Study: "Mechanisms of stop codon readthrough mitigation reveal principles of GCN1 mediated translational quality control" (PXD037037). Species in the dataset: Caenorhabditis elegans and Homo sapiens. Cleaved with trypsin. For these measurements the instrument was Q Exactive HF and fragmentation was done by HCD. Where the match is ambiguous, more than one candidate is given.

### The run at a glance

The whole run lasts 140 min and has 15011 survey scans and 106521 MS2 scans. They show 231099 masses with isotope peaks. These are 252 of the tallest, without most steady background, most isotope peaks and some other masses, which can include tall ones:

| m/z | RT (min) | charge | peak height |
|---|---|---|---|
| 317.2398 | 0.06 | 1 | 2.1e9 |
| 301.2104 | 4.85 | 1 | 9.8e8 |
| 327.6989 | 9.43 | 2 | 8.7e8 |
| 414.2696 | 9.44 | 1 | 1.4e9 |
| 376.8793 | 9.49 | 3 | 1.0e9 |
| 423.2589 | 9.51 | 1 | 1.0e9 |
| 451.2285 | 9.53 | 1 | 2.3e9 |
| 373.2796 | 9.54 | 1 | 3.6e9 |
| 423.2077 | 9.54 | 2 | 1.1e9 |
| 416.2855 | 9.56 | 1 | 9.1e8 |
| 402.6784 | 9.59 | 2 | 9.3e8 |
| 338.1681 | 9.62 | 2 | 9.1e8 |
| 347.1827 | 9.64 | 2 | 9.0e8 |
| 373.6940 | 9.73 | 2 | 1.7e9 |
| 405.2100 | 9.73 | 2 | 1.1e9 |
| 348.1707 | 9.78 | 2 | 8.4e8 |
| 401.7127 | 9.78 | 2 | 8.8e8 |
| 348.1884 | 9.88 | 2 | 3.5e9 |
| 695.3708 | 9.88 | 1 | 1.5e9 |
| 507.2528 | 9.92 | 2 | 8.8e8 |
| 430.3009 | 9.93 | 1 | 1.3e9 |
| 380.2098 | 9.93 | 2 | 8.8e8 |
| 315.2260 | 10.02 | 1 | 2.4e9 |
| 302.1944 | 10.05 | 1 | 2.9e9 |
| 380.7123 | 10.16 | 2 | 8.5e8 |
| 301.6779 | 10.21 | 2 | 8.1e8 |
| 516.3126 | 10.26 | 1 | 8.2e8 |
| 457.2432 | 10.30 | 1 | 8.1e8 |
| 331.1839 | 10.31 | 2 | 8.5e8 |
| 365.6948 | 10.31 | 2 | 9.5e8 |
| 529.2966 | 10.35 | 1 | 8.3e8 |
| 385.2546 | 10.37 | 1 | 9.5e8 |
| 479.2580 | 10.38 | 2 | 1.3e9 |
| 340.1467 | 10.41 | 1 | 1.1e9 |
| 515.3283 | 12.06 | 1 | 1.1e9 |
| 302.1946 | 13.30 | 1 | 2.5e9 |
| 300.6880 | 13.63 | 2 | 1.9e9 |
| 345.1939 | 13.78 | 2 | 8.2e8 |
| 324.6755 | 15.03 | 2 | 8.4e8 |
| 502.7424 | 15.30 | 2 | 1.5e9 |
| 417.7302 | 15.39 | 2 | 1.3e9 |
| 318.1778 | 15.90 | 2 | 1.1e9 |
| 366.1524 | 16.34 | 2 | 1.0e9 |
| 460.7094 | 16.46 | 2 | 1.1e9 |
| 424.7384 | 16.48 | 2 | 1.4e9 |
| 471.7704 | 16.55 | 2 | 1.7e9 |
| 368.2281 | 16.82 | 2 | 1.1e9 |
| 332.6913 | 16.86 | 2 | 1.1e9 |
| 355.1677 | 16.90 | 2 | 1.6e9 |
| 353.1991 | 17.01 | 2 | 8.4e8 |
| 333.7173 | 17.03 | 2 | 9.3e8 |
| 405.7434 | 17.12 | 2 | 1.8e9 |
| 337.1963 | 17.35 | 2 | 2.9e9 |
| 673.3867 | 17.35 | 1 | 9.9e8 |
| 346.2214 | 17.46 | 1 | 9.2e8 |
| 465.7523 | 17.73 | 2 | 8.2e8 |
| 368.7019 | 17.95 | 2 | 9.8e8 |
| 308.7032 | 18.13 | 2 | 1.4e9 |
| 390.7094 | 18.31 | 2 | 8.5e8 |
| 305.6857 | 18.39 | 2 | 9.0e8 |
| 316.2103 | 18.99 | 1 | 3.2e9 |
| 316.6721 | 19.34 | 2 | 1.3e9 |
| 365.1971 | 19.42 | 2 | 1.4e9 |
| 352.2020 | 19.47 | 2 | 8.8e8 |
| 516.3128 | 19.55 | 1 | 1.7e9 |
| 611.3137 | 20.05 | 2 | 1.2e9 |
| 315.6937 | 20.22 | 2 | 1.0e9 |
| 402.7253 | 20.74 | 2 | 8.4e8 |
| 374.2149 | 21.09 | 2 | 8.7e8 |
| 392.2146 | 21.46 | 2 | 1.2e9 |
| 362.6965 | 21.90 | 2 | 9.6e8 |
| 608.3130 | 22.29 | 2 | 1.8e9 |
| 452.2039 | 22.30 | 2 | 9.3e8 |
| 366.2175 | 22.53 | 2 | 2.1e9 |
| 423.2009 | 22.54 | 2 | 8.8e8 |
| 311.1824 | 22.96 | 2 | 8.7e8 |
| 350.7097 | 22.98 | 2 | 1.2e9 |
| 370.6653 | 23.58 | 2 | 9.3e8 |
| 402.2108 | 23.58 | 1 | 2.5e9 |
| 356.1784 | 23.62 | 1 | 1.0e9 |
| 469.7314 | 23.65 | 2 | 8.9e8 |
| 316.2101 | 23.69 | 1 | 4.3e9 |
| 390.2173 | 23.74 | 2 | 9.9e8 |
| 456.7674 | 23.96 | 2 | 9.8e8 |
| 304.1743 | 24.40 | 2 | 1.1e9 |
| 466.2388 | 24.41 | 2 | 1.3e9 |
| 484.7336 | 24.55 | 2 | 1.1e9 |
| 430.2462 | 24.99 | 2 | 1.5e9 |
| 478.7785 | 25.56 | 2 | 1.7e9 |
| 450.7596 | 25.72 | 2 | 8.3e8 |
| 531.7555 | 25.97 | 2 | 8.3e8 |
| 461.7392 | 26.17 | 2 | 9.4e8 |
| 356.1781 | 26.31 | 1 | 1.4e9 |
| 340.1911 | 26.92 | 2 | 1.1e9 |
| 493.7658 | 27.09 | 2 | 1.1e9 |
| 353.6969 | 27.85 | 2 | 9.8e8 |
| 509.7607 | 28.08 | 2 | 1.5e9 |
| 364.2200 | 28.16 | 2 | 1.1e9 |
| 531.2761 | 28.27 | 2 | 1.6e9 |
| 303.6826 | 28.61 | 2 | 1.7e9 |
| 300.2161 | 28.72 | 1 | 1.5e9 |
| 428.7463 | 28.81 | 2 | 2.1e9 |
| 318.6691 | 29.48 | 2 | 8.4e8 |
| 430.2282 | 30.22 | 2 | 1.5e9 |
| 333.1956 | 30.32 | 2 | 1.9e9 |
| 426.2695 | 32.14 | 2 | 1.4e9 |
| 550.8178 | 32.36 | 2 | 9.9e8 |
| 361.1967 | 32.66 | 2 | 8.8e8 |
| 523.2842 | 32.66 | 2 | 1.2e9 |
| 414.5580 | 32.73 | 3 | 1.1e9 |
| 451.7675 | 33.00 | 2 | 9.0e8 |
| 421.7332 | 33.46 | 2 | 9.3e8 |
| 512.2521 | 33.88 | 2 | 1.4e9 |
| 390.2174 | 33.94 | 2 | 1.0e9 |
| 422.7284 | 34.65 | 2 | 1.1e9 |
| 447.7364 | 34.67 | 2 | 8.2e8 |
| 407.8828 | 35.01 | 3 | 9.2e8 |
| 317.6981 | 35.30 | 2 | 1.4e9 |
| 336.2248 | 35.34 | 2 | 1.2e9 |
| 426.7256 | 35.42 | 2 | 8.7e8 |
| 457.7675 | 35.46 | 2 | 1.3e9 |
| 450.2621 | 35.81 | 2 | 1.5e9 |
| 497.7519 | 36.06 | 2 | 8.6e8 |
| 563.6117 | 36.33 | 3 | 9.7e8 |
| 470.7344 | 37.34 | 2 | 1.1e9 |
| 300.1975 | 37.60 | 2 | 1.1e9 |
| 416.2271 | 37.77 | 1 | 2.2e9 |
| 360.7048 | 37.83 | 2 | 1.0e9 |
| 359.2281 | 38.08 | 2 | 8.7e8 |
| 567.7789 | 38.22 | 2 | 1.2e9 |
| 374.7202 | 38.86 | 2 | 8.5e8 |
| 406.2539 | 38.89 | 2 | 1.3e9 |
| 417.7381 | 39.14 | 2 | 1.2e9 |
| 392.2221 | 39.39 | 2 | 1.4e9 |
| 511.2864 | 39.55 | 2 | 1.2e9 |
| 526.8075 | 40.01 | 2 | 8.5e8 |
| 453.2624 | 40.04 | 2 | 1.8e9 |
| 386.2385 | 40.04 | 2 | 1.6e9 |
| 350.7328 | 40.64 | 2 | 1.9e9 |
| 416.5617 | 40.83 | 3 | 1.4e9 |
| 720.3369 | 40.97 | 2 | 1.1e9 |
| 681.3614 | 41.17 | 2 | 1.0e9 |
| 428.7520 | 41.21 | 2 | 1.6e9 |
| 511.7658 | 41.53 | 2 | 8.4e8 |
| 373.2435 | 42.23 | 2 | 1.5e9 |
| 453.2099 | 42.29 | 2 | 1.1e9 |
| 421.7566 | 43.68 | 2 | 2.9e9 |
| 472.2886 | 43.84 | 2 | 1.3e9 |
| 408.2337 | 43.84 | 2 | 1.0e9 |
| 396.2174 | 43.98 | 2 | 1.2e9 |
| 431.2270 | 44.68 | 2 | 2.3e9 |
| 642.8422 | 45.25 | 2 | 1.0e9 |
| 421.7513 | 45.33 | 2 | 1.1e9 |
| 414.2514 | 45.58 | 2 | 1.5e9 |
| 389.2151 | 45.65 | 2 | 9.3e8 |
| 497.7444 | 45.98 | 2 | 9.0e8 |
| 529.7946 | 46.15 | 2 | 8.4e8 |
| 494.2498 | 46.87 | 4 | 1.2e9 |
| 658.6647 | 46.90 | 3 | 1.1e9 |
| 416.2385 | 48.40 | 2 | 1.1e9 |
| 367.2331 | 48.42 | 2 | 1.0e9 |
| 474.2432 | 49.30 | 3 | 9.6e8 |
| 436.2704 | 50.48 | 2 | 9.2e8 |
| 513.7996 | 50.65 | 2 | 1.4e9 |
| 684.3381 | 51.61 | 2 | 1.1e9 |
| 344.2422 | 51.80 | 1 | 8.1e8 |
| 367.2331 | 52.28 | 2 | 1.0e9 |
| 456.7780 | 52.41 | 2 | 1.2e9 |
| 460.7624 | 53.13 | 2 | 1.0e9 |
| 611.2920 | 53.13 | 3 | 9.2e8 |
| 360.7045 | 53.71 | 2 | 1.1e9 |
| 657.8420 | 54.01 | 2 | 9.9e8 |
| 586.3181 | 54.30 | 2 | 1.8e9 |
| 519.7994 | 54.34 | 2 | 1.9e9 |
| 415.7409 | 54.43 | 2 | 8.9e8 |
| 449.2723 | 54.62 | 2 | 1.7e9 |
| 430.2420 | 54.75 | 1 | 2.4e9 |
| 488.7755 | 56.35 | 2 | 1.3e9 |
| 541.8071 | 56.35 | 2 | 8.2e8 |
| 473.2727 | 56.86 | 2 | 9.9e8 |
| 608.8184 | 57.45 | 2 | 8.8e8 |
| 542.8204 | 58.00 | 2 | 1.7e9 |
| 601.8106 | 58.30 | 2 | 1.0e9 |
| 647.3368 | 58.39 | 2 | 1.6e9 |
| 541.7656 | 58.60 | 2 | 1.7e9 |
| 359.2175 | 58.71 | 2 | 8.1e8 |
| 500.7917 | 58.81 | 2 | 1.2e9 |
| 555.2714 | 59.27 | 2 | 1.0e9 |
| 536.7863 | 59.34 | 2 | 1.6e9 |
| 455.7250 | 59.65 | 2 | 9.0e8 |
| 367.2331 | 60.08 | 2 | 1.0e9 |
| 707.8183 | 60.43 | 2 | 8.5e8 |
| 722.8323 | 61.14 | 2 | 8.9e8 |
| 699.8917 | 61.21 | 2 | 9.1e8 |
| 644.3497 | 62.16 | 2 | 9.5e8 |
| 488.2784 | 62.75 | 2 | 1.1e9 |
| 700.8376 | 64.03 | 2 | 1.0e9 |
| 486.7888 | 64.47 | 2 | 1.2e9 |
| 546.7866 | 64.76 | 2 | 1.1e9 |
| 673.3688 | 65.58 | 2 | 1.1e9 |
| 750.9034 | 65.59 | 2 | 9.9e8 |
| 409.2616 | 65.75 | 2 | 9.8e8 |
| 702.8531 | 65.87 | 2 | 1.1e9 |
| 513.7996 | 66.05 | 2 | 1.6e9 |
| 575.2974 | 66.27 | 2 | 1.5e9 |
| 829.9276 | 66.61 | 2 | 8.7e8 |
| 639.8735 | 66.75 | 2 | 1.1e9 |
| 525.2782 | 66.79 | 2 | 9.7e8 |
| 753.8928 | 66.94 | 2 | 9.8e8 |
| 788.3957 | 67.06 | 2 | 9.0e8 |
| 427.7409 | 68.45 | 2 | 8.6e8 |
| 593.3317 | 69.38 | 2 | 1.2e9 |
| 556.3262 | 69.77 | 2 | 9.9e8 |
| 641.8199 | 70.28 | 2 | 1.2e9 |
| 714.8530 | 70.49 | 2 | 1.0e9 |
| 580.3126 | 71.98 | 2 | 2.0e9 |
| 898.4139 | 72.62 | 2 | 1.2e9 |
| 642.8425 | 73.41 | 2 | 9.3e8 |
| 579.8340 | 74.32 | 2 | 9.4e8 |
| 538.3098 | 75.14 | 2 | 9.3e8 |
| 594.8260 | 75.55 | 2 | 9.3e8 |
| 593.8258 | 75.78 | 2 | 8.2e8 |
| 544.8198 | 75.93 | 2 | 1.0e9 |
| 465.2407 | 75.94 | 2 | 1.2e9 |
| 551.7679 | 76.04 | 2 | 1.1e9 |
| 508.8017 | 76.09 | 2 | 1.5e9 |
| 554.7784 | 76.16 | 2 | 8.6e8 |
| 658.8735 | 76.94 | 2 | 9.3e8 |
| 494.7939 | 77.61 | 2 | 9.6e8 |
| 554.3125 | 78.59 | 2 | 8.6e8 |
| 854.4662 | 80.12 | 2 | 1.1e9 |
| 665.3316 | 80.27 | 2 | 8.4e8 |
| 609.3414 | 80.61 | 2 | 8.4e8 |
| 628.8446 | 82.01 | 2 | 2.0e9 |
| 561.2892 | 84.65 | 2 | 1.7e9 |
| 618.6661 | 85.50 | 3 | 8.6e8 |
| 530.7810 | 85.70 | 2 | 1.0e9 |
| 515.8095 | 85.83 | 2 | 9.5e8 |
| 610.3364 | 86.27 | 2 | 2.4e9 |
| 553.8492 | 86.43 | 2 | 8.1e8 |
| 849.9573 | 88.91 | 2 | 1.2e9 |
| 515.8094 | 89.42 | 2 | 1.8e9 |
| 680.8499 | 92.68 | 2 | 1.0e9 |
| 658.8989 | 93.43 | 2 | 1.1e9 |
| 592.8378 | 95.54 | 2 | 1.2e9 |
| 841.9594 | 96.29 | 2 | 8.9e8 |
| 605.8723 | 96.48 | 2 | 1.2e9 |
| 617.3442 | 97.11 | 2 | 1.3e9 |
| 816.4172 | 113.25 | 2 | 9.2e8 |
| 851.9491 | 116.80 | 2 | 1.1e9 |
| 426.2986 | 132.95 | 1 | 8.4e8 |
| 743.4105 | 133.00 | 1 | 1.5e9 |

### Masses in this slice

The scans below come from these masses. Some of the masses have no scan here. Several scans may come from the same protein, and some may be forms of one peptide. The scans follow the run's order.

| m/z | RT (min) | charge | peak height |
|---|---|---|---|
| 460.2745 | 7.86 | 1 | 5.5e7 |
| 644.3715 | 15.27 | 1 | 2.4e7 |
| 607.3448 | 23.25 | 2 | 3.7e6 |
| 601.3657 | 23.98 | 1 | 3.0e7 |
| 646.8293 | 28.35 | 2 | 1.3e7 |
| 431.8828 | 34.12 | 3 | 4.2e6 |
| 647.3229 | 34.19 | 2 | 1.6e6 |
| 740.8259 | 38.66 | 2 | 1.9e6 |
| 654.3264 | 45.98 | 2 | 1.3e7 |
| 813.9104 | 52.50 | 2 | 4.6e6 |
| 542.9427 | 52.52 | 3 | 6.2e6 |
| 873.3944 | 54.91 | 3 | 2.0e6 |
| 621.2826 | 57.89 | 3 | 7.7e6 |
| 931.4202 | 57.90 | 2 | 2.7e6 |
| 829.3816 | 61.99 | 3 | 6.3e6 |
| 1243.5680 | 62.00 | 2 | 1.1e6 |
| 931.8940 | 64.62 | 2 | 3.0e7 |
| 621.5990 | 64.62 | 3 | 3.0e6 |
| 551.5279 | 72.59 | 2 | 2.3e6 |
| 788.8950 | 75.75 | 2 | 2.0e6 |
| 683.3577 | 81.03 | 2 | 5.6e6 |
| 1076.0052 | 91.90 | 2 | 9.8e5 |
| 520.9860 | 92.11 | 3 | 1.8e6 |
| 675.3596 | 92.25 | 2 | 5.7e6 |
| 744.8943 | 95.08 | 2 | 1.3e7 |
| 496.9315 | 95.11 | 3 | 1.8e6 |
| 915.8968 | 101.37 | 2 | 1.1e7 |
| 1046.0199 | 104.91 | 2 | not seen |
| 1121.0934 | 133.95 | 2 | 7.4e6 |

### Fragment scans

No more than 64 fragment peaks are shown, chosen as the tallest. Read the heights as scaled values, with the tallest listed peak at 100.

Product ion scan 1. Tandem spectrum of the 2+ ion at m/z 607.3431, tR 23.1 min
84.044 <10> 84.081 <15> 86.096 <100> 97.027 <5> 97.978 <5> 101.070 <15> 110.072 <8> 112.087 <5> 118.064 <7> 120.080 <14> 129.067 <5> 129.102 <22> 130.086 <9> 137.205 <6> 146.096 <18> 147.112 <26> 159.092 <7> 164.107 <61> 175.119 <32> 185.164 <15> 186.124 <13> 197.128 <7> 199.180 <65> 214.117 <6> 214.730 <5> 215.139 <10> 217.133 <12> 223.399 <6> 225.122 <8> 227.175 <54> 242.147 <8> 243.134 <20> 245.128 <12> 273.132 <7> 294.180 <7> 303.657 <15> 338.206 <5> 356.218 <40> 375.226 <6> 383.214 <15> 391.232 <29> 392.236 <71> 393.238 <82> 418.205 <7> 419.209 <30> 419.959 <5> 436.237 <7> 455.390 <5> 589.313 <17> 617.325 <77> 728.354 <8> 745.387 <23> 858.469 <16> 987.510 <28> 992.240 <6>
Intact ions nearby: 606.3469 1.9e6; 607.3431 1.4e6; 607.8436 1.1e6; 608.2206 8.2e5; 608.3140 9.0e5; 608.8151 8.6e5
Matched peaks:
84.044: Imm-E-H2O
86.096: Imm-L/I
101.070: Imm-Q
110.072: Imm-H
112.087: Imm-R-NH3
175.119: y1
199.180: a2
215.139: internal LE-CO
225.122: internal LE-H2O
227.175: b2
242.147: internal IQ
243.134: internal LE
338.206: b3-H2O
356.218: b3
383.214: y3
617.325: y5
728.354: y6-NH3
745.387: y6
858.469: y7
987.510: y8
Top candidate: ILEIQPHHAR (prob. 0.99)

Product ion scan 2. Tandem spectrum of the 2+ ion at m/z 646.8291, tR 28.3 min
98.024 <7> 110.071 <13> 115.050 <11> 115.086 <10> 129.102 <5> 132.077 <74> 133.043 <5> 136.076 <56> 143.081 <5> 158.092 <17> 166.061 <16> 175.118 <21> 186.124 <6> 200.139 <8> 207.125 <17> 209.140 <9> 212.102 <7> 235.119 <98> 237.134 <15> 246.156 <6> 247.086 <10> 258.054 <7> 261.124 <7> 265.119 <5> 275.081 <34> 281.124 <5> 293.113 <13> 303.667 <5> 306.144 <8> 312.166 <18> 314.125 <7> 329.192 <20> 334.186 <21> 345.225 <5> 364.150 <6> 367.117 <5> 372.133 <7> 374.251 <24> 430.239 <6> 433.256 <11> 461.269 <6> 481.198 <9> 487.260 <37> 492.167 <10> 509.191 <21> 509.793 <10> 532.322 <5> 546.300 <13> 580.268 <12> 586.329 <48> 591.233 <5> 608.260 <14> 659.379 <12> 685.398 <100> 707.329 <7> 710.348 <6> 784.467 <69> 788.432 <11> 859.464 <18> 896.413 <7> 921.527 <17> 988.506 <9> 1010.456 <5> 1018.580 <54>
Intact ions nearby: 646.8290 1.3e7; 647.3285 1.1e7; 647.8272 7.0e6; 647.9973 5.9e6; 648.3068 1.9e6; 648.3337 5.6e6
Matched peaks:
110.071: Imm-H
133.043: Imm-C(cam)
158.092: y1-NH3
175.118: y1
207.125: internal PH-CO
209.140: internal HV-CO
235.119: internal PH
237.134: internal HV
247.086: a2
258.054: b2-NH3
275.081: b2
312.166: y3-NH3
329.192: y3
334.186: internal PHV
372.133: b3
430.239: y4
433.256: internal PHVV
461.269: y9++
481.198: a4
487.260: y5
492.167: b4-NH3
509.191: b4
509.793: y10++
532.322: internal PHVVV
580.268: a5
586.329: y6
591.233: b5-NH3
608.260: b5
685.398: y7
707.329: b6
784.467: y8
921.527: y9
1018.580: y10
Top candidate: NC(cam)PHVVVGTPGR (prob. 0.99)
Probable second peptide in the scan: AAYEAELGDARK, charge 2, m/z 647.32; its peaks: b2 143.081, b3 306.144, y3 374.251, y5 546.300, y6 659.379, y8 859.464, y9 988.506

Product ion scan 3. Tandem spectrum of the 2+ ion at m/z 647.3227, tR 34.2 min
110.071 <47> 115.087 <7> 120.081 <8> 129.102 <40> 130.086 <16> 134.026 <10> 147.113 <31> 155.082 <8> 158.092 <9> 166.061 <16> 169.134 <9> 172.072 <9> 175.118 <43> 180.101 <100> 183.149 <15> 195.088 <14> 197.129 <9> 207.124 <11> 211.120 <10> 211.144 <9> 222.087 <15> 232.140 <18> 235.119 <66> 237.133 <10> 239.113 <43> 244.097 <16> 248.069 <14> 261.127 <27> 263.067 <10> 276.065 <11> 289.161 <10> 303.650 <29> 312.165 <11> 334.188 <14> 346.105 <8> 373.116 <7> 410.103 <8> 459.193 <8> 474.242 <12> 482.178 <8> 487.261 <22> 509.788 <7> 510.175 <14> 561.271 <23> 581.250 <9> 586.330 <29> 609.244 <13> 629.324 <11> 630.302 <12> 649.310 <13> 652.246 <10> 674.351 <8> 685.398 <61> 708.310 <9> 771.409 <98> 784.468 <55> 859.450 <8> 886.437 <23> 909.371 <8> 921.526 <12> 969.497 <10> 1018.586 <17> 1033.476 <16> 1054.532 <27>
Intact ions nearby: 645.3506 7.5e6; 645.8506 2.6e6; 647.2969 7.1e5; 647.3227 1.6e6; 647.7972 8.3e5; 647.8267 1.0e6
Relative to scan 2, the neutral mass is about 0.99 Da heavier. Recurring here: scan 2's y1, y5, y6, y7, y8, y9, y10 and y10++. Moved by the same mass: that scan's b2 to 276.065, b3 to 373.116, b4 to 510.175, b5 to 609.244, b6 to 708.310.
Matched peaks:
110.071: Imm-H
158.092: y1-NH3
175.118: y1
232.140: y2
248.069: a2
276.065: b2
312.165: y3-NH3
334.188: internal PHV
373.116: b3
482.178: a4
487.261: y5
509.788: y10++
510.175: b4
581.250: a5
586.330: y6
609.244: b5
685.398: y7
708.310: b6
784.468: y8
921.526: y9
1018.586: y10
Top candidate: N(deam)C(cam)PHVVVGTPGR (prob. 0.99)

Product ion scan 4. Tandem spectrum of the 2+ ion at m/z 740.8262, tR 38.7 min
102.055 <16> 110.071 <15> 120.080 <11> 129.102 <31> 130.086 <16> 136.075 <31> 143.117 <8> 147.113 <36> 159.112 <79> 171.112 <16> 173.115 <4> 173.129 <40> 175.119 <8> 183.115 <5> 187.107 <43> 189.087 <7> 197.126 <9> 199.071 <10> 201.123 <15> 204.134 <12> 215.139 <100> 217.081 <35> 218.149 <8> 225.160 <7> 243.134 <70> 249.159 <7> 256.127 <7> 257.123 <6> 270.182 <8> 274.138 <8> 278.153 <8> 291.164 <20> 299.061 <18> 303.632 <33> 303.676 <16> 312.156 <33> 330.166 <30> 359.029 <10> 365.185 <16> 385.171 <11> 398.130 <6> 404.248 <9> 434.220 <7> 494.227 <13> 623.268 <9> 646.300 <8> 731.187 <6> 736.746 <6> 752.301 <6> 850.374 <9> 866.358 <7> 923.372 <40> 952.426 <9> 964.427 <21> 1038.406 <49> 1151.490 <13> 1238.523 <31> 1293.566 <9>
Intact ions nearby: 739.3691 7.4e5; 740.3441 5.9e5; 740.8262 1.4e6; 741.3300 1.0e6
Matched peaks:
102.055: Imm-E
129.102: y1-H2O
130.086: y1-NH3
147.113: y1
173.129: internal SI-CO
183.115: internal SI-H2O
189.087: internal ES-CO
199.071: internal ES-H2O
201.123: internal SI
215.139: a2
217.081: internal ES
243.134: b2
278.153: y2
312.156: b3-H2O
330.166: b3
365.185: y3
494.227: y4
623.268: y5
752.301: y6
866.358: y7
923.372: y8
1038.406: y9
1151.490: y10
1238.523: y11
Top candidate: LESIDGNEEESMK (prob. 0.99)

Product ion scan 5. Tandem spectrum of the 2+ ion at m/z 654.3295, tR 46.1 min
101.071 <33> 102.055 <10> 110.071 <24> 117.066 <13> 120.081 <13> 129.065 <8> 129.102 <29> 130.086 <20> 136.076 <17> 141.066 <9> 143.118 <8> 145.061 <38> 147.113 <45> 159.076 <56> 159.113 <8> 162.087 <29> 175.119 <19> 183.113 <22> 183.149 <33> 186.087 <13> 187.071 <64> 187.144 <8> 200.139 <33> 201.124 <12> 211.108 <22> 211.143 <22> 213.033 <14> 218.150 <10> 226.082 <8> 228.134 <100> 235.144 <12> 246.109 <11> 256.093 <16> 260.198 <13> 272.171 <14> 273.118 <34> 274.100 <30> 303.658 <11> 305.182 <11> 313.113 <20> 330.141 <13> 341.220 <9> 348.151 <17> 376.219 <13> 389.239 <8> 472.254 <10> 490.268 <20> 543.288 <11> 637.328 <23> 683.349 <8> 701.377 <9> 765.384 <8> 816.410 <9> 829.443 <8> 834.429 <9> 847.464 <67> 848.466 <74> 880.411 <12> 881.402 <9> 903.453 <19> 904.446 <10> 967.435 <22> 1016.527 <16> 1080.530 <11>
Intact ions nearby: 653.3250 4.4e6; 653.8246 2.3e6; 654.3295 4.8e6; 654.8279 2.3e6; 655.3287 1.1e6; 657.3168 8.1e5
Matched peaks:
101.071: Imm-Q
102.055: Imm-E
129.102: y1-H2O
130.086: y1-NH3
147.113: y1
200.139: a2
211.108: b2-NH3
228.134: b2
260.198: y2
341.220: b3
389.239: y3
765.384: y6
816.410: y7-CH4SO
880.411: y7
967.435: y8
1016.527: y9-CH4SO
1080.530: y9
Top candidate: INLSDM(ox)QTEIK (prob. 0.99)
Probable second peptide in the scan: DASGQPIFNASAK, charge 2, m/z 653.32; its peaks: b2 187.071, y2 218.150, y3 305.182, y4 376.219, y6 637.328, y8 847.464

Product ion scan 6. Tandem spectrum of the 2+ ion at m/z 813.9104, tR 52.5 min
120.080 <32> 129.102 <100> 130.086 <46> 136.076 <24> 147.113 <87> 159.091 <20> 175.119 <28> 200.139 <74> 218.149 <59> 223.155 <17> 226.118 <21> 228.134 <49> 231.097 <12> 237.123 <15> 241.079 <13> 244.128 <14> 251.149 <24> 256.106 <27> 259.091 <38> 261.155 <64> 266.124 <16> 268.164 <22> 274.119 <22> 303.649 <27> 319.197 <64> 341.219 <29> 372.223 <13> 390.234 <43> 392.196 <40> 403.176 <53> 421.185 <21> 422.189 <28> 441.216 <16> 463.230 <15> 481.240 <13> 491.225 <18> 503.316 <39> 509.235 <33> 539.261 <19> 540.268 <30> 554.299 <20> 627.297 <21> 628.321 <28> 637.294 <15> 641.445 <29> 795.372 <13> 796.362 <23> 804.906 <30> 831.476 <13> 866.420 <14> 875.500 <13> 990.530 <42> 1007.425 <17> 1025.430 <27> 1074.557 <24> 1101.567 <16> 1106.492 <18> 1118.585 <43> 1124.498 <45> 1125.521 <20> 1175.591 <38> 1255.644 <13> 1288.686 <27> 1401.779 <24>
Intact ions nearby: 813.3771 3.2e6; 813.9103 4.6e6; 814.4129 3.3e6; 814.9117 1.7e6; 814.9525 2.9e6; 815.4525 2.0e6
Matched peaks:
129.102: y1-H2O
130.086: y1-NH3
147.113: y1
200.139: y2-H2O
218.149: y2
223.155: internal LH-CO
226.118: internal ATA-H2O
231.097: a2
241.079: b2-H2O
244.128: internal ATA
251.149: internal LH
259.091: b2
266.124: internal HQ
274.119: internal C(cam)L
319.197: y3
372.223: y4-H2O
390.234: y4
481.240: a4
491.225: b4-H2O
503.316: y5
509.235: b4
628.321: y11++
637.294: b5
804.906: prec-H2O++
875.500: y8
990.530: y9
1007.425: b8-H2O
1025.430: b8
1101.567: y10-NH3
1106.492: b9-H2O
1118.585: y10
1124.498: b9
1255.644: y11
Top candidate: EELHQDC(cam)LVLATAK (prob. 0.99)

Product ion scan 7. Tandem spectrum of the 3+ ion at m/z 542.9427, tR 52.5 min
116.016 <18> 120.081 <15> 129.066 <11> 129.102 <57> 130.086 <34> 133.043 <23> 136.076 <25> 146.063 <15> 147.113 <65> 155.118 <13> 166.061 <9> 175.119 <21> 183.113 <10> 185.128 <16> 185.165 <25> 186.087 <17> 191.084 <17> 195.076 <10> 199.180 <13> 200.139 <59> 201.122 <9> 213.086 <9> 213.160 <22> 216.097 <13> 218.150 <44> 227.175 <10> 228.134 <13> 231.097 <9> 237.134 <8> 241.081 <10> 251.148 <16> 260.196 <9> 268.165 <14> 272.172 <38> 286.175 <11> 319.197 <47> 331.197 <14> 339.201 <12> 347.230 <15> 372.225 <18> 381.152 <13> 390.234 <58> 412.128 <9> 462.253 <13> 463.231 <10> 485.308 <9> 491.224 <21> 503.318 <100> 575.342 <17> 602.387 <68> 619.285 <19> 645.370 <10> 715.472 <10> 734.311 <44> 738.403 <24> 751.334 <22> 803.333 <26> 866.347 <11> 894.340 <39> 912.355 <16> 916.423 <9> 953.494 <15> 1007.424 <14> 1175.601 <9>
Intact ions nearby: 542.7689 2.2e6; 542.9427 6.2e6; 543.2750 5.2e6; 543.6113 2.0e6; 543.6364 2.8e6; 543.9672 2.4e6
Same neutral mass as scan 6, in a different charge state and at about the same time. Recurring here: that scan's y1, y2, y3, y4 and y5.
Matched peaks:
129.102: y1-H2O
130.086: y1-NH3
133.043: Imm-C(cam)
147.113: y1
185.128: internal LA
185.165: internal LV-CO
200.139: y2-H2O
201.122: y2-NH3
213.160: internal LV
218.150: y2
231.097: a2
241.081: b2-H2O
251.148: internal LH
268.165: internal LAT-H2O
286.175: internal LAT
319.197: y3
372.225: y4-H2O
381.152: internal HQD
390.234: y4
485.308: y5-H2O
491.224: b4-H2O
503.318: y5
602.387: y6
619.285: b5-H2O
715.472: y7
734.311: b6-H2O
894.340: b7-H2O
912.355: b7
1007.424: b8-H2O
Top candidate: EELHQDC(cam)LVLATAK (prob. 0.99)

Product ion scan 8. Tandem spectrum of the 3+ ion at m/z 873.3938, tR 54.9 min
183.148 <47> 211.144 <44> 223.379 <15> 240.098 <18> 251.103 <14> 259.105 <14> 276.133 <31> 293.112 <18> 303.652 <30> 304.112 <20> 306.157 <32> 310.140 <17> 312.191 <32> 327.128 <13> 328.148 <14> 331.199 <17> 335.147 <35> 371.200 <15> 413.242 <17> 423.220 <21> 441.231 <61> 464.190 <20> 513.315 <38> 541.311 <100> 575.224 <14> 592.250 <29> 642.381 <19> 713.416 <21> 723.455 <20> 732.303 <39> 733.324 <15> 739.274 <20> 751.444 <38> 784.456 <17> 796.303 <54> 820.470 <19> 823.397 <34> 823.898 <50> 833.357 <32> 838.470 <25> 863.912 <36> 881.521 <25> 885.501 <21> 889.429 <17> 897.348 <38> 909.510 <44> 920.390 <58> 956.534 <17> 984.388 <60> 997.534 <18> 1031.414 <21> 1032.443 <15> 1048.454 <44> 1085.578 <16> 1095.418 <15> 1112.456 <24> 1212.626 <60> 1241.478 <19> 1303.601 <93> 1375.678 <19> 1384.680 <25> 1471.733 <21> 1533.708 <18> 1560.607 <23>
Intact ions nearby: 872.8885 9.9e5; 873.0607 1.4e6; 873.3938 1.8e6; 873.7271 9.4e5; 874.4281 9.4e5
Matched peaks:
304.112: internal STD
335.147: y2
371.200: b3
464.190: y3
513.315: a5
541.311: b5
575.224: y4-NH3
592.250: y4
732.303: y6-CH4SO
739.274: y5
751.444: b7
796.303: y6
820.470: b8-H2O
833.357: y7-CH4SO
838.470: b8
881.521: a9
897.348: y7
909.510: b9
920.390: y8-CH4SO
984.388: y8
1095.418: y9-NH3
1112.456: y9
1212.626: b12
1241.478: y10
1375.678: b13
Top candidate: VRDGLPLSASTDYEQSTGM(ox)QEC(cam)R picked at isotope +2 (prob. 0.99)

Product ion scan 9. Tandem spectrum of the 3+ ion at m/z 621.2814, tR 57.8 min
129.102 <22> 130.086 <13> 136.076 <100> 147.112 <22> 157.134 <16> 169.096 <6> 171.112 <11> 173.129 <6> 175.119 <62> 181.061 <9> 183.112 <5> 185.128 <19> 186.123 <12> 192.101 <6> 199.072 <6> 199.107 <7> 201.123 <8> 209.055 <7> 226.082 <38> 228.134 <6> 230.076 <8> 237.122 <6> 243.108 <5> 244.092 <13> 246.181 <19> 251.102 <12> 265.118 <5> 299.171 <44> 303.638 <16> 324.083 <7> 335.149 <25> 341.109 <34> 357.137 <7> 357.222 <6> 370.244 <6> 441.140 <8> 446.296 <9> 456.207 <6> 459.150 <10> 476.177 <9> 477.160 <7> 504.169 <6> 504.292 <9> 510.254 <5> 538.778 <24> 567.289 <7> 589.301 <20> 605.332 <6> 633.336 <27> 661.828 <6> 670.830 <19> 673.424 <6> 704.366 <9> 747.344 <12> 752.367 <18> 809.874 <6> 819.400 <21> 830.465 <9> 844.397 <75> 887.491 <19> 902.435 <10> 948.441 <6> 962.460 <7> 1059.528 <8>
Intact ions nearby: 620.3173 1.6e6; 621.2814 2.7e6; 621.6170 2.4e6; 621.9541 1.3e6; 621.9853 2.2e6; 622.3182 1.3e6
Matched peaks:
136.076: Imm-Y
175.119: y1
226.082: b2-H2O
244.092: b2
341.109: b3-H2O
504.169: b4-H2O
538.778: y9++
589.301: y10++
661.828: y11-H2O++
670.830: y11++
752.367: y12++
809.874: y13++
962.460: y8-NH3
1059.528: y9-NH3
Top candidate: ENDYYTPTGEFRVDR (prob. 0.90)
Probable second peptide in the scan: RVTFEADENENITVVK, charge 3, m/z 621.99; its peaks: y1 147.112, y2 246.181, b3 357.222, y4 446.296, b4 504.292, b5 633.336, y6 673.424, b7 819.400, b8 948.441

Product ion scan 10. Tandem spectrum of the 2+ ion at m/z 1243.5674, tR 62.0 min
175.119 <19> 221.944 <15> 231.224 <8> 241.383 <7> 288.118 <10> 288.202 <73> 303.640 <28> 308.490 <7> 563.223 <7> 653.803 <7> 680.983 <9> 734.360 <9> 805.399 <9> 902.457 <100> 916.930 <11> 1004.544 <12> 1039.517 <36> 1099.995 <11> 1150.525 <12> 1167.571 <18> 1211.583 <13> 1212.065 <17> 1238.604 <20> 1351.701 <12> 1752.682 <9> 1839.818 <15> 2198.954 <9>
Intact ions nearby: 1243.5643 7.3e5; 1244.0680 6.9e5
Matched peaks:
175.119: y1
288.118: b3
288.202: y2
734.360: y6
805.399: y7
902.457: y8
1039.517: y9
1099.995: b20++
1167.571: y10
1238.604: y11
1351.701: y12
1839.818: y16
2198.954: b20
Top candidate: ASEIM(ox)VDDEELAQHPATTEDIR (prob. 0.99)

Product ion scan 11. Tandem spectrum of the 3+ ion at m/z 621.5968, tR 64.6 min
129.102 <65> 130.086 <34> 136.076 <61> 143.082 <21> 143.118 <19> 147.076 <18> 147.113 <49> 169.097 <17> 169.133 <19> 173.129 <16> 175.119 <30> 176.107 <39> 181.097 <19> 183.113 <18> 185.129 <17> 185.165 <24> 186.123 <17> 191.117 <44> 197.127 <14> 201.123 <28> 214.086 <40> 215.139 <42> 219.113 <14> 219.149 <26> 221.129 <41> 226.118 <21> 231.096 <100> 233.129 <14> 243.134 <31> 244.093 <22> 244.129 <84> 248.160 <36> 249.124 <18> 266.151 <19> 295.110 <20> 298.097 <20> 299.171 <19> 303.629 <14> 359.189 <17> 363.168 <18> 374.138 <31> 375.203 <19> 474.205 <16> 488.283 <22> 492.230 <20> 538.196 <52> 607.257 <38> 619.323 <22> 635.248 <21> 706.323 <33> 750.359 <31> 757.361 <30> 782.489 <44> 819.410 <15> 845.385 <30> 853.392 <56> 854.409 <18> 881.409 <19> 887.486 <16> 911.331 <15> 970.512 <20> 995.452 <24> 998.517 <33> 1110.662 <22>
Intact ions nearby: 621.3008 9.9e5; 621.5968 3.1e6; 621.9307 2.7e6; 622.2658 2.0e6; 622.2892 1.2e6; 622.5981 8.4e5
Matched peaks:
129.102: y1-H2O
130.086: y1-NH3
147.113: y1
248.160: y2
295.110: b2
359.189: y3-H2O
374.138: internal PM(ox)E
492.230: y4
538.196: b4
607.257: y5
635.248: b5
706.323: y6
853.392: y7
911.331: b7
Top candidate: FM(ox)QDPM(ox)EVFVDDETK (prob. 0.99)

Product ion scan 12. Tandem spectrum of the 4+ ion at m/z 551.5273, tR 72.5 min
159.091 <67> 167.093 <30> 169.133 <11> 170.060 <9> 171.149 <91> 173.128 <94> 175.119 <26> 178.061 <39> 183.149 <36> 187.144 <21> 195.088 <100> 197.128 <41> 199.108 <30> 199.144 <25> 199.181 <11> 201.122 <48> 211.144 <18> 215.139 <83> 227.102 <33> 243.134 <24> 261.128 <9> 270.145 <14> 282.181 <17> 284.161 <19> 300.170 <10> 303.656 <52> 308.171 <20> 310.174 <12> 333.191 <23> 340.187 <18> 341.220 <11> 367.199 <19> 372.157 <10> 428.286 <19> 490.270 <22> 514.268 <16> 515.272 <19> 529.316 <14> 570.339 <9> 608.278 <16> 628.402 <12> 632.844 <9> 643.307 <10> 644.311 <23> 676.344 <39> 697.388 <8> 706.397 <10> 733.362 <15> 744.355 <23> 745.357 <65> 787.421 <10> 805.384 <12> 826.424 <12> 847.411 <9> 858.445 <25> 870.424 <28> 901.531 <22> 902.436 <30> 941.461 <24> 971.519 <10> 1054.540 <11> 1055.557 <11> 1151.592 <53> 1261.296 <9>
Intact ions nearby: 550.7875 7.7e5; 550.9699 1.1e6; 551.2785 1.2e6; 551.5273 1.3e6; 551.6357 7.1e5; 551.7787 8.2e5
Matched peaks:
159.091: Imm-W
167.093: a2
195.088: b2
308.171: b3
333.191: y2
529.316: y4-CH4SO
608.278: b6
706.397: y5
805.384: b14++
826.424: y13++
971.519: y7
Top candidate: GHLENGHPELFHQLM(ox)LWK picked at isotope +1 (prob. 0.80)

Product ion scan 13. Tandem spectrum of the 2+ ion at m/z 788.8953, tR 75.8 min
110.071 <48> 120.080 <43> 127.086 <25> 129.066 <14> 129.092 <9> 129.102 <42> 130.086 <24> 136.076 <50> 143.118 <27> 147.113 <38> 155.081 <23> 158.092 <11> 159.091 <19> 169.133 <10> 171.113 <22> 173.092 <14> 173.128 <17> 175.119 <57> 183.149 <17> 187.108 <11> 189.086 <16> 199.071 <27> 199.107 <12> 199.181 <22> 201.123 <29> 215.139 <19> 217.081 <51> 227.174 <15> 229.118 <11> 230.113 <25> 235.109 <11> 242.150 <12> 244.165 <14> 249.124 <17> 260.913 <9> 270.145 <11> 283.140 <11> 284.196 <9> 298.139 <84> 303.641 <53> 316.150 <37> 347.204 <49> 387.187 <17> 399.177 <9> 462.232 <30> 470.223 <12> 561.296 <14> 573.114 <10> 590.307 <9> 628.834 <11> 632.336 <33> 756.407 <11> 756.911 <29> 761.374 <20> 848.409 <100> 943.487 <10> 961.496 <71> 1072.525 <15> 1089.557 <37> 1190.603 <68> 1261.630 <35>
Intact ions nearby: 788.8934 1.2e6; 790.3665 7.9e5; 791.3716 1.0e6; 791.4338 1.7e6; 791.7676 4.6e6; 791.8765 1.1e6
Matched peaks:
143.118: internal VA-CO
155.081: internal AT-H2O
158.092: y1-NH3
171.113: internal VA
173.092: internal AT
173.128: internal TV-CO
175.119: y1
189.086: a2
199.071: b2-H2O
201.123: internal TV
217.081: b2
230.113: internal TQ
242.150: internal QL
298.139: b3-H2O
316.150: b3
347.204: y3
387.187: b4
462.232: y4
470.223: b5-H2O
561.296: y5
632.336: y6
761.374: y7
848.409: y8
943.487: y9-H2O
961.496: y9
1072.525: y10-NH3
1089.557: y10
1190.603: y11
1261.630: y12
Top candidate: DTVATQLSEAVDATR (prob. 0.99)

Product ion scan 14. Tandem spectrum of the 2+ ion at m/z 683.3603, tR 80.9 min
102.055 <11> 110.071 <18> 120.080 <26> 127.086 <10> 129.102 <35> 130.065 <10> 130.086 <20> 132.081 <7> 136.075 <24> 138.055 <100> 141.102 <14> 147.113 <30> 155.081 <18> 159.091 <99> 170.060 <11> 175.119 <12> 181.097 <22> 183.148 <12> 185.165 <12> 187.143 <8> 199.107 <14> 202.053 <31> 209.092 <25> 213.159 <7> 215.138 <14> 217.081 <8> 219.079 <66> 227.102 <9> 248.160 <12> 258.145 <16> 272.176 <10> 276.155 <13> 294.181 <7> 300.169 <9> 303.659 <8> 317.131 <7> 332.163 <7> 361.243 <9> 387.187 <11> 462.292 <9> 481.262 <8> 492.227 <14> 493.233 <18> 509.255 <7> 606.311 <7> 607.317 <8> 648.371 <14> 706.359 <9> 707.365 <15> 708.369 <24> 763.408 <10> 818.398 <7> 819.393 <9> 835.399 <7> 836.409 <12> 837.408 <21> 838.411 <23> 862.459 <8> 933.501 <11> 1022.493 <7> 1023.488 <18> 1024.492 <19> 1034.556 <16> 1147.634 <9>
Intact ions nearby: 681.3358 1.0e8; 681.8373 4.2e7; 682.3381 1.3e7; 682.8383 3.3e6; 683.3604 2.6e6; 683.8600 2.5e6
Matched peaks:
129.102: y1-H2O
130.086: y1-NH3
147.113: y1
155.081: b2-CH4SO
159.091: Imm-W
219.079: b2
248.160: y2
332.163: b3
361.243: y3
387.187: internal TAVD
462.292: y4
648.371: y5
862.459: y7
933.501: y8
1034.556: y9
1147.634: y10
Top candidate: AM(ox)LTAVDWTLTK (prob. 0.90)

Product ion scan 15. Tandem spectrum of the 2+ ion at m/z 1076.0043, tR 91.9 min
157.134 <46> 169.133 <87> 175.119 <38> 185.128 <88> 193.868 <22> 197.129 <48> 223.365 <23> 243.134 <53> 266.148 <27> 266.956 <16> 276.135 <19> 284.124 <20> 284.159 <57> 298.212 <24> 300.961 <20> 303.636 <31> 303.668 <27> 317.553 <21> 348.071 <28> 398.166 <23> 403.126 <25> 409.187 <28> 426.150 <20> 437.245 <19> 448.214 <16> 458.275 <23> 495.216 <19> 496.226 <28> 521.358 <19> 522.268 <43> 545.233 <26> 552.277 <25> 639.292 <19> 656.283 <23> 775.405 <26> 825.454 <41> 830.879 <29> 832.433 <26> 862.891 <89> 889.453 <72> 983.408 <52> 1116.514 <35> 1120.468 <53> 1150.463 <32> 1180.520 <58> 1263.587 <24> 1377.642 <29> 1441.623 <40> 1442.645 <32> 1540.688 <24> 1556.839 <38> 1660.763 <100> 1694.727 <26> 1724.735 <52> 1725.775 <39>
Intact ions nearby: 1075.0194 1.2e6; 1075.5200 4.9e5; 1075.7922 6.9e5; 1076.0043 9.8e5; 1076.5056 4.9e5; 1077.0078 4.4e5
Matched peaks:
157.134: a2
175.119: y1
185.128: b2
284.124: internal EPG
298.212: b3
398.166: internal PGEN
409.187: y3
522.268: y4
545.233: internal PGENF
775.405: y7
825.454: y9-CH4SO
830.879: y16-CH4SO++
832.433: y8
862.891: y16++
889.453: y9
1180.520: y11
1263.587: y12-CH4SO
1377.642: y13-CH4SO
1441.623: y13
1724.735: y16
1725.775: b17-NH3
Top candidate: LALEPGENFC(cam)MGGPGVIM(ox)SR (prob. 0.99)

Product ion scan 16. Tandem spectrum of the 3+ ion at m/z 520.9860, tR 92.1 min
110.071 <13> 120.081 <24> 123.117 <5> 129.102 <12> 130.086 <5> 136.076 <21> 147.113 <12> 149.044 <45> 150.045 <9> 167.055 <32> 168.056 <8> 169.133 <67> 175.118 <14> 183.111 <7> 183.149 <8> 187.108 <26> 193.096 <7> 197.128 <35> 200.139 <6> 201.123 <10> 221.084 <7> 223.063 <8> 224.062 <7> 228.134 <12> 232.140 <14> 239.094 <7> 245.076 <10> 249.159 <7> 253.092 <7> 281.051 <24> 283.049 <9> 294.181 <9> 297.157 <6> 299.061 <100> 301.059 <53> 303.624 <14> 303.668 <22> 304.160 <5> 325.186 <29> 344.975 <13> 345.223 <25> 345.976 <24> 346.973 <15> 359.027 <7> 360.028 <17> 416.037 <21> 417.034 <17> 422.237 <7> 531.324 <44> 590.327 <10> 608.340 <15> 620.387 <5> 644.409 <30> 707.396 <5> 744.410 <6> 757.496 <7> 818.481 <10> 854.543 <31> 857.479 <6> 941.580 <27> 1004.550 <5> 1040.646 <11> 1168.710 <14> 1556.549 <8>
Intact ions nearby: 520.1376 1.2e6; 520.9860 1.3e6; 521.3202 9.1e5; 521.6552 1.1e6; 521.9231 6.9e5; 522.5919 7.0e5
Matched peaks:
169.133: a2
175.118: y1
197.128: b2
232.140: y2
294.181: b3
325.186: internal PVQ
345.223: y3
422.237: internal PPVQ
531.324: y4
608.340: internal PPVQVS
644.409: y5
757.496: y6
854.543: y7
941.580: y8
1040.646: y9
1168.710: y10
Top candidate: VPPVQVSPLIK(cm)LGR (prob. 0.75)

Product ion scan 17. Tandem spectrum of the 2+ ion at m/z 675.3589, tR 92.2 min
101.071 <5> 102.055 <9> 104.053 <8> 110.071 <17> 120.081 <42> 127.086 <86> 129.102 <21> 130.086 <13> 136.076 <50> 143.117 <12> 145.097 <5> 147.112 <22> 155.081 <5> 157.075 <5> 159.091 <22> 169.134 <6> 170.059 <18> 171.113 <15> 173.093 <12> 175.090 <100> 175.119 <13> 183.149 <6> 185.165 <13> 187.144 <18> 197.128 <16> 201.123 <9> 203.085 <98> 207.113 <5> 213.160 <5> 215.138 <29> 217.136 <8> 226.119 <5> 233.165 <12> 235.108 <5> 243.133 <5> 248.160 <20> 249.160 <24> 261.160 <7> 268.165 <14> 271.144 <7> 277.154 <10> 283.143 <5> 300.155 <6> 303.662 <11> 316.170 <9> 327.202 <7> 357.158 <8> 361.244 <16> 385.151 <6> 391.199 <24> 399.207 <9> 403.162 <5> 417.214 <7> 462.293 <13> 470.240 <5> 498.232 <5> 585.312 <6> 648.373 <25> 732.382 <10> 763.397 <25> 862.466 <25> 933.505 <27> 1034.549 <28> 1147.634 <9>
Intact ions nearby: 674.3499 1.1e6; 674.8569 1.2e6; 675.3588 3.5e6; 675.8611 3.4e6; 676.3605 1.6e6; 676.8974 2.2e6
Relative to scan 14, the neutral mass is about 16.00 Da lighter. Shared peaks include that scan's y2, y3, y4, y5, y7, y8, y9 and y10.
Matched peaks:
104.053: Imm-M
129.102: y1-H2O
130.086: y1-NH3
143.117: internal AV-CO
145.097: internal TA-CO
147.112: y1
155.081: internal TA-H2O
159.091: Imm-W
171.113: internal AV
173.093: internal TA
175.090: a2
187.144: internal LT-CO
197.128: internal LT-H2O
203.085: b2
215.138: internal LT
248.160: y2
316.170: b3
361.244: y3
385.151: internal DWT-H2O
399.207: b4-H2O
403.162: internal DWT
417.214: b4
462.293: y4
470.240: b5-H2O
648.373: y5
763.397: y6
862.466: y7
933.505: y8
1034.549: y9
1147.634: y10
Top candidate: AMLTAVDWTLTK (prob. 0.99)

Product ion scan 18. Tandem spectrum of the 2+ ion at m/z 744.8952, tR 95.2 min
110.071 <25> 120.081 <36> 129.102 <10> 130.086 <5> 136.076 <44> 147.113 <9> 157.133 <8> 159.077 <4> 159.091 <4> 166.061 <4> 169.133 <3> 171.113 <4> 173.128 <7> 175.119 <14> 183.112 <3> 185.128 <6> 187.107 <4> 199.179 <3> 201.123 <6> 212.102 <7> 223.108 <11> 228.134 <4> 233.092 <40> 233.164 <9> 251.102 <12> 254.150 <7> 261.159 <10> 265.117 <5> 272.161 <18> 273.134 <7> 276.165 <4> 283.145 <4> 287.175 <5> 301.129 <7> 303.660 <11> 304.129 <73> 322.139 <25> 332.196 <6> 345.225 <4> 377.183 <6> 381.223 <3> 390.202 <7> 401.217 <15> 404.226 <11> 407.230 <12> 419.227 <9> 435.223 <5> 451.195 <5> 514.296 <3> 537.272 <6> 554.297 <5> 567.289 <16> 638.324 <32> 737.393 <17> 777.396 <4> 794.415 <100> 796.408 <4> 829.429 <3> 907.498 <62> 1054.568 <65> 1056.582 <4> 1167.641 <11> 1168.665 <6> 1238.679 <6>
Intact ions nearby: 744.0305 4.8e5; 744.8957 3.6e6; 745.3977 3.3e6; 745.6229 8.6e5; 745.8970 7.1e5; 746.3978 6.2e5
Matched peaks:
120.081: Imm-F
136.076: Imm-Y
157.133: internal AL-CO
159.077: internal SA
171.113: internal LG
175.119: y1
185.128: internal AL
223.108: a2
228.134: internal GVA
233.092: b2-H2O
233.164: internal LF-CO
251.102: b2
254.150: internal SAL-H2O
261.159: internal LF
272.161: internal SAL
276.165: y2
304.129: b3-H2O
322.139: b3
332.196: internal ALF
404.226: y4
407.230: a4
419.227: internal SALF
435.223: b4
567.289: y5
638.324: y6
737.393: y7
794.415: y8
907.498: y9
1054.568: y10
1167.641: y11
1238.679: y12
Top candidate: YSALFLGVAYGATR (prob. 0.99)

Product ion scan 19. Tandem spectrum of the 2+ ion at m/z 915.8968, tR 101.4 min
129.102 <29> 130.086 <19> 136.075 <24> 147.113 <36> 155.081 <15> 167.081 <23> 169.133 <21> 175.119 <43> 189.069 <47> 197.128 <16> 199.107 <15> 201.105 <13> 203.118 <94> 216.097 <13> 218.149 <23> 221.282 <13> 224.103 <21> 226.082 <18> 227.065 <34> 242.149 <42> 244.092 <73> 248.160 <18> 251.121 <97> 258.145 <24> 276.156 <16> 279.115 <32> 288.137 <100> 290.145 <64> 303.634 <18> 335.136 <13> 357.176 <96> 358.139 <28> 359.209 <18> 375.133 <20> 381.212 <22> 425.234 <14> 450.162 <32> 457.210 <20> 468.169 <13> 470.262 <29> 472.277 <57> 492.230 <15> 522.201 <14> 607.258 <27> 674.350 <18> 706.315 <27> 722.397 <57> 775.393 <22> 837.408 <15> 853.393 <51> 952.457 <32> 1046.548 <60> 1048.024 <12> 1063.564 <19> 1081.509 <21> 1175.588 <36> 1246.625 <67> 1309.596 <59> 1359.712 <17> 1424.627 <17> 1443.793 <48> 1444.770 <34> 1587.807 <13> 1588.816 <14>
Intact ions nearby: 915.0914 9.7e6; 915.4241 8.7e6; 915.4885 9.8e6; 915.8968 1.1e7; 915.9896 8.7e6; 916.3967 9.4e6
Relative to scan 11, the neutral mass is about 31.99 Da lighter. The peaks in common include scan 11's y1, y2, y4, y5 and y7.
Matched peaks:
129.102: y1-H2O
130.086: y1-NH3
147.113: y1
248.160: y2
251.121: a2
279.115: b2
375.133: internal MQD
457.210: internal PMEV
492.230: y4
522.201: b4
607.258: y5
853.393: y7
952.457: y8
1081.509: y9
1309.596: y11
1424.627: y12
Top candidate: FMQDPMEVFVDDETK (prob. 0.99)

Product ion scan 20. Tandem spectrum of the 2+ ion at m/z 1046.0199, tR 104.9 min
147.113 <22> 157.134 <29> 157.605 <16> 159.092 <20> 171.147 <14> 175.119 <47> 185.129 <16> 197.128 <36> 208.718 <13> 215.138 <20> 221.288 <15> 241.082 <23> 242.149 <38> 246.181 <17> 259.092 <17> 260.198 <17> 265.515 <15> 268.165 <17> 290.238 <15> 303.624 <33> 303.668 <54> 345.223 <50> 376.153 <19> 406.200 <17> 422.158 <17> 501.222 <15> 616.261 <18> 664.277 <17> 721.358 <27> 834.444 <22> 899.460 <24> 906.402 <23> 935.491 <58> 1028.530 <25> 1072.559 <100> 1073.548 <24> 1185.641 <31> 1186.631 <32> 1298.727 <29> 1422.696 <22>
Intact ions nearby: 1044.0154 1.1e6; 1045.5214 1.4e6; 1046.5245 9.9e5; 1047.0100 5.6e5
Matched peaks:
175.119: y1
215.138: a2
241.082: internal EE-H2O
259.092: internal EE
345.223: y3
501.222: b4
664.277: b5
721.358: y6
834.444: y7
906.402: b7
935.491: y8
1072.559: y9
1185.641: y10
1298.727: y11
Top candidate: EIEEYELLHTLNFDAVR (prob. 0.98)

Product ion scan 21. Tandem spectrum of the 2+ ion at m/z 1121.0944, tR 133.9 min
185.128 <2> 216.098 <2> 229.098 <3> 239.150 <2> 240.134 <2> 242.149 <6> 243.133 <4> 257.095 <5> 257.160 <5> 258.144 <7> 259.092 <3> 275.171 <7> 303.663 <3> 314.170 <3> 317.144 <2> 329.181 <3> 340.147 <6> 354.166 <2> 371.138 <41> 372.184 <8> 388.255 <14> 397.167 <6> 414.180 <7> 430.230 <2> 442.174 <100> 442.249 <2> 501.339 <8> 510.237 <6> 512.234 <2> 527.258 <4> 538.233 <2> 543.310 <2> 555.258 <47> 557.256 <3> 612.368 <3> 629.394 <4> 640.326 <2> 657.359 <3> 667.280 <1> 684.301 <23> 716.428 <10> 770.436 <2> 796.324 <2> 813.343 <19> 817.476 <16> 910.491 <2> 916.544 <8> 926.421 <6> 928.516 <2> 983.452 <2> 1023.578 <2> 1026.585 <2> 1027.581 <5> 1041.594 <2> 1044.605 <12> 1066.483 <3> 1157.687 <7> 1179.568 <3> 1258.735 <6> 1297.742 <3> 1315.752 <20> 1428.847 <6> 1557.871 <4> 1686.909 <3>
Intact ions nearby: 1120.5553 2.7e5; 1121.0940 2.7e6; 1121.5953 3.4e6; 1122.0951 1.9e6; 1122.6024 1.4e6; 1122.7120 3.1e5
Matched peaks:
185.128: internal AL
216.098: internal SQ
229.098: a2
242.149: internal LQ
243.133: internal LE
257.095: b2
257.160: y2-H2O
258.144: y2-NH3
259.092: internal EE
275.171: y2
314.170: internal ALE
317.144: internal TSQ
329.181: internal QVT
371.138: b3
388.255: y3
414.180: a4
430.230: internal TSQI
442.174: b4
501.339: y4
538.233: b5-NH3
555.258: b5
612.368: y5-NH3
629.394: y5
667.280: b6-NH3
684.301: b6
716.428: y6
770.436: y14-H2O++
796.324: b7-NH3
813.343: b7
817.476: y7
916.544: y8
926.421: b8
983.452: b9
1026.585: y9-H2O
1027.581: y9-NH3
1044.605: y9
1066.483: b10-H2O
1157.687: y10
1179.568: b11-H2O
1258.735: y11
1297.742: y12-H2O
1315.752: y12
1428.847: y13
1557.871: y14
1686.909: y15
Top candidate: C(pyrocam)LNALEELGTLQVTSQILQK (prob. 0.75)

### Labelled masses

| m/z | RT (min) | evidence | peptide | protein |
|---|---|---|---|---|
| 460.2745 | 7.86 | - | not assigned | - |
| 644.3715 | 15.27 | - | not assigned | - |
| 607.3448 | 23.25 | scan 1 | ILEIQPHHAR | PIGO |
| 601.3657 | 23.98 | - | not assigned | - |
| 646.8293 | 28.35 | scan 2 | NC(cam)PHVVVGTPGR | DDX39A |
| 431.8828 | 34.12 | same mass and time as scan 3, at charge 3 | N(deam)C(cam)PHVVVGTPGR | DDX39A |
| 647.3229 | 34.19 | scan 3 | N(deam)C(cam)PHVVVGTPGR | DDX39A |
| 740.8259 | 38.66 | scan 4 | LESIDGNEEESMK | GEMIN5 |
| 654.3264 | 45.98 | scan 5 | INLSDM(ox)QTEIK | SEC22A |
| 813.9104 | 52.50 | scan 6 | EELHQDC(cam)LVLATAK | GEMIN5 |
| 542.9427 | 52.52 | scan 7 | EELHQDC(cam)LVLATAK | GEMIN5 |
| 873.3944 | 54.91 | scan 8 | VRDGLPLSASTDYEQSTGM(ox)QEC(cam)R picked at isotope +2 | SEC22A |
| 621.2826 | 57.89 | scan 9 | ENDYYTPTGEFRVDR | STT3A |
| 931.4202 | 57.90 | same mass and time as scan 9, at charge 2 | ENDYYTPTGEFRVDR | STT3A |
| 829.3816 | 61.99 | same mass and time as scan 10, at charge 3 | ASEIM(ox)VDDEELAQHPATTEDIR | FTSJ3 |
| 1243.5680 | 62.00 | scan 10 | ASEIM(ox)VDDEELAQHPATTEDIR | FTSJ3 |
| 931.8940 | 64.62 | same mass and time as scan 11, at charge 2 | FM(ox)QDPM(ox)EVFVDDETK | DDX39A |
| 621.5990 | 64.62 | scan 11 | FM(ox)QDPM(ox)EVFVDDETK | DDX39A |
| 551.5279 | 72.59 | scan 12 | GHLENGHPELFHQLM(ox)LWK picked at isotope +1 (uncertain) | GEMIN5, if the peptide is right |
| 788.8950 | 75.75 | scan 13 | DTVATQLSEAVDATR | PLIN3 |
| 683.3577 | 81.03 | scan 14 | AM(ox)LTAVDWTLTK | ATP13A1 |
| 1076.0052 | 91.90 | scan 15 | LALEPGENFC(cam)MGGPGVIM(ox)SR | CHSY1 |
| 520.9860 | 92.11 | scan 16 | VPPVQVSPLIK(cm)LGR (uncertain) | ATP5ME, if the peptide is right |
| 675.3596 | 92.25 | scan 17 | AMLTAVDWTLTK | ATP13A1 |
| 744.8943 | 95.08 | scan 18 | YSALFLGVAYGATR | ATP5ME |
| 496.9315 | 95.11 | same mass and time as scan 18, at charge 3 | YSALFLGVAYGATR | ATP5ME |
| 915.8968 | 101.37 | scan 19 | FMQDPMEVFVDDETK | DDX39A |
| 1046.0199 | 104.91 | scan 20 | EIEEYELLHTLNFDAVR | ATP11C |
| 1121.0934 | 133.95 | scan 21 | C(pyrocam)LNALEELGTLQVTSQILQK (uncertain) | HDGFL2, if the peptide is right |

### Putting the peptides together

- Scans 2, 3, 11 and 19: 2 peptides of ATP-dependent RNA helicase DDX39A (DDX39A, O00148, Homo sapiens). These scans cover residues 163-174 and 241-255 of its 427 residues.
- Scans 4, 6 and 7: 2 peptides of Gem-associated protein 5 (GEMIN5, Q8TEQ6, Homo sapiens). These scans cover residues 755-767 and 861-874 of its 1508 residues. Scan 12 may belong here too.
- Scans 5 and 8: 2 peptides of Vesicle-trafficking protein SEC22a (SEC22A, Q96IW7, Homo sapiens). These scans cover residues 12-34 and 136-146 of its 307 residues.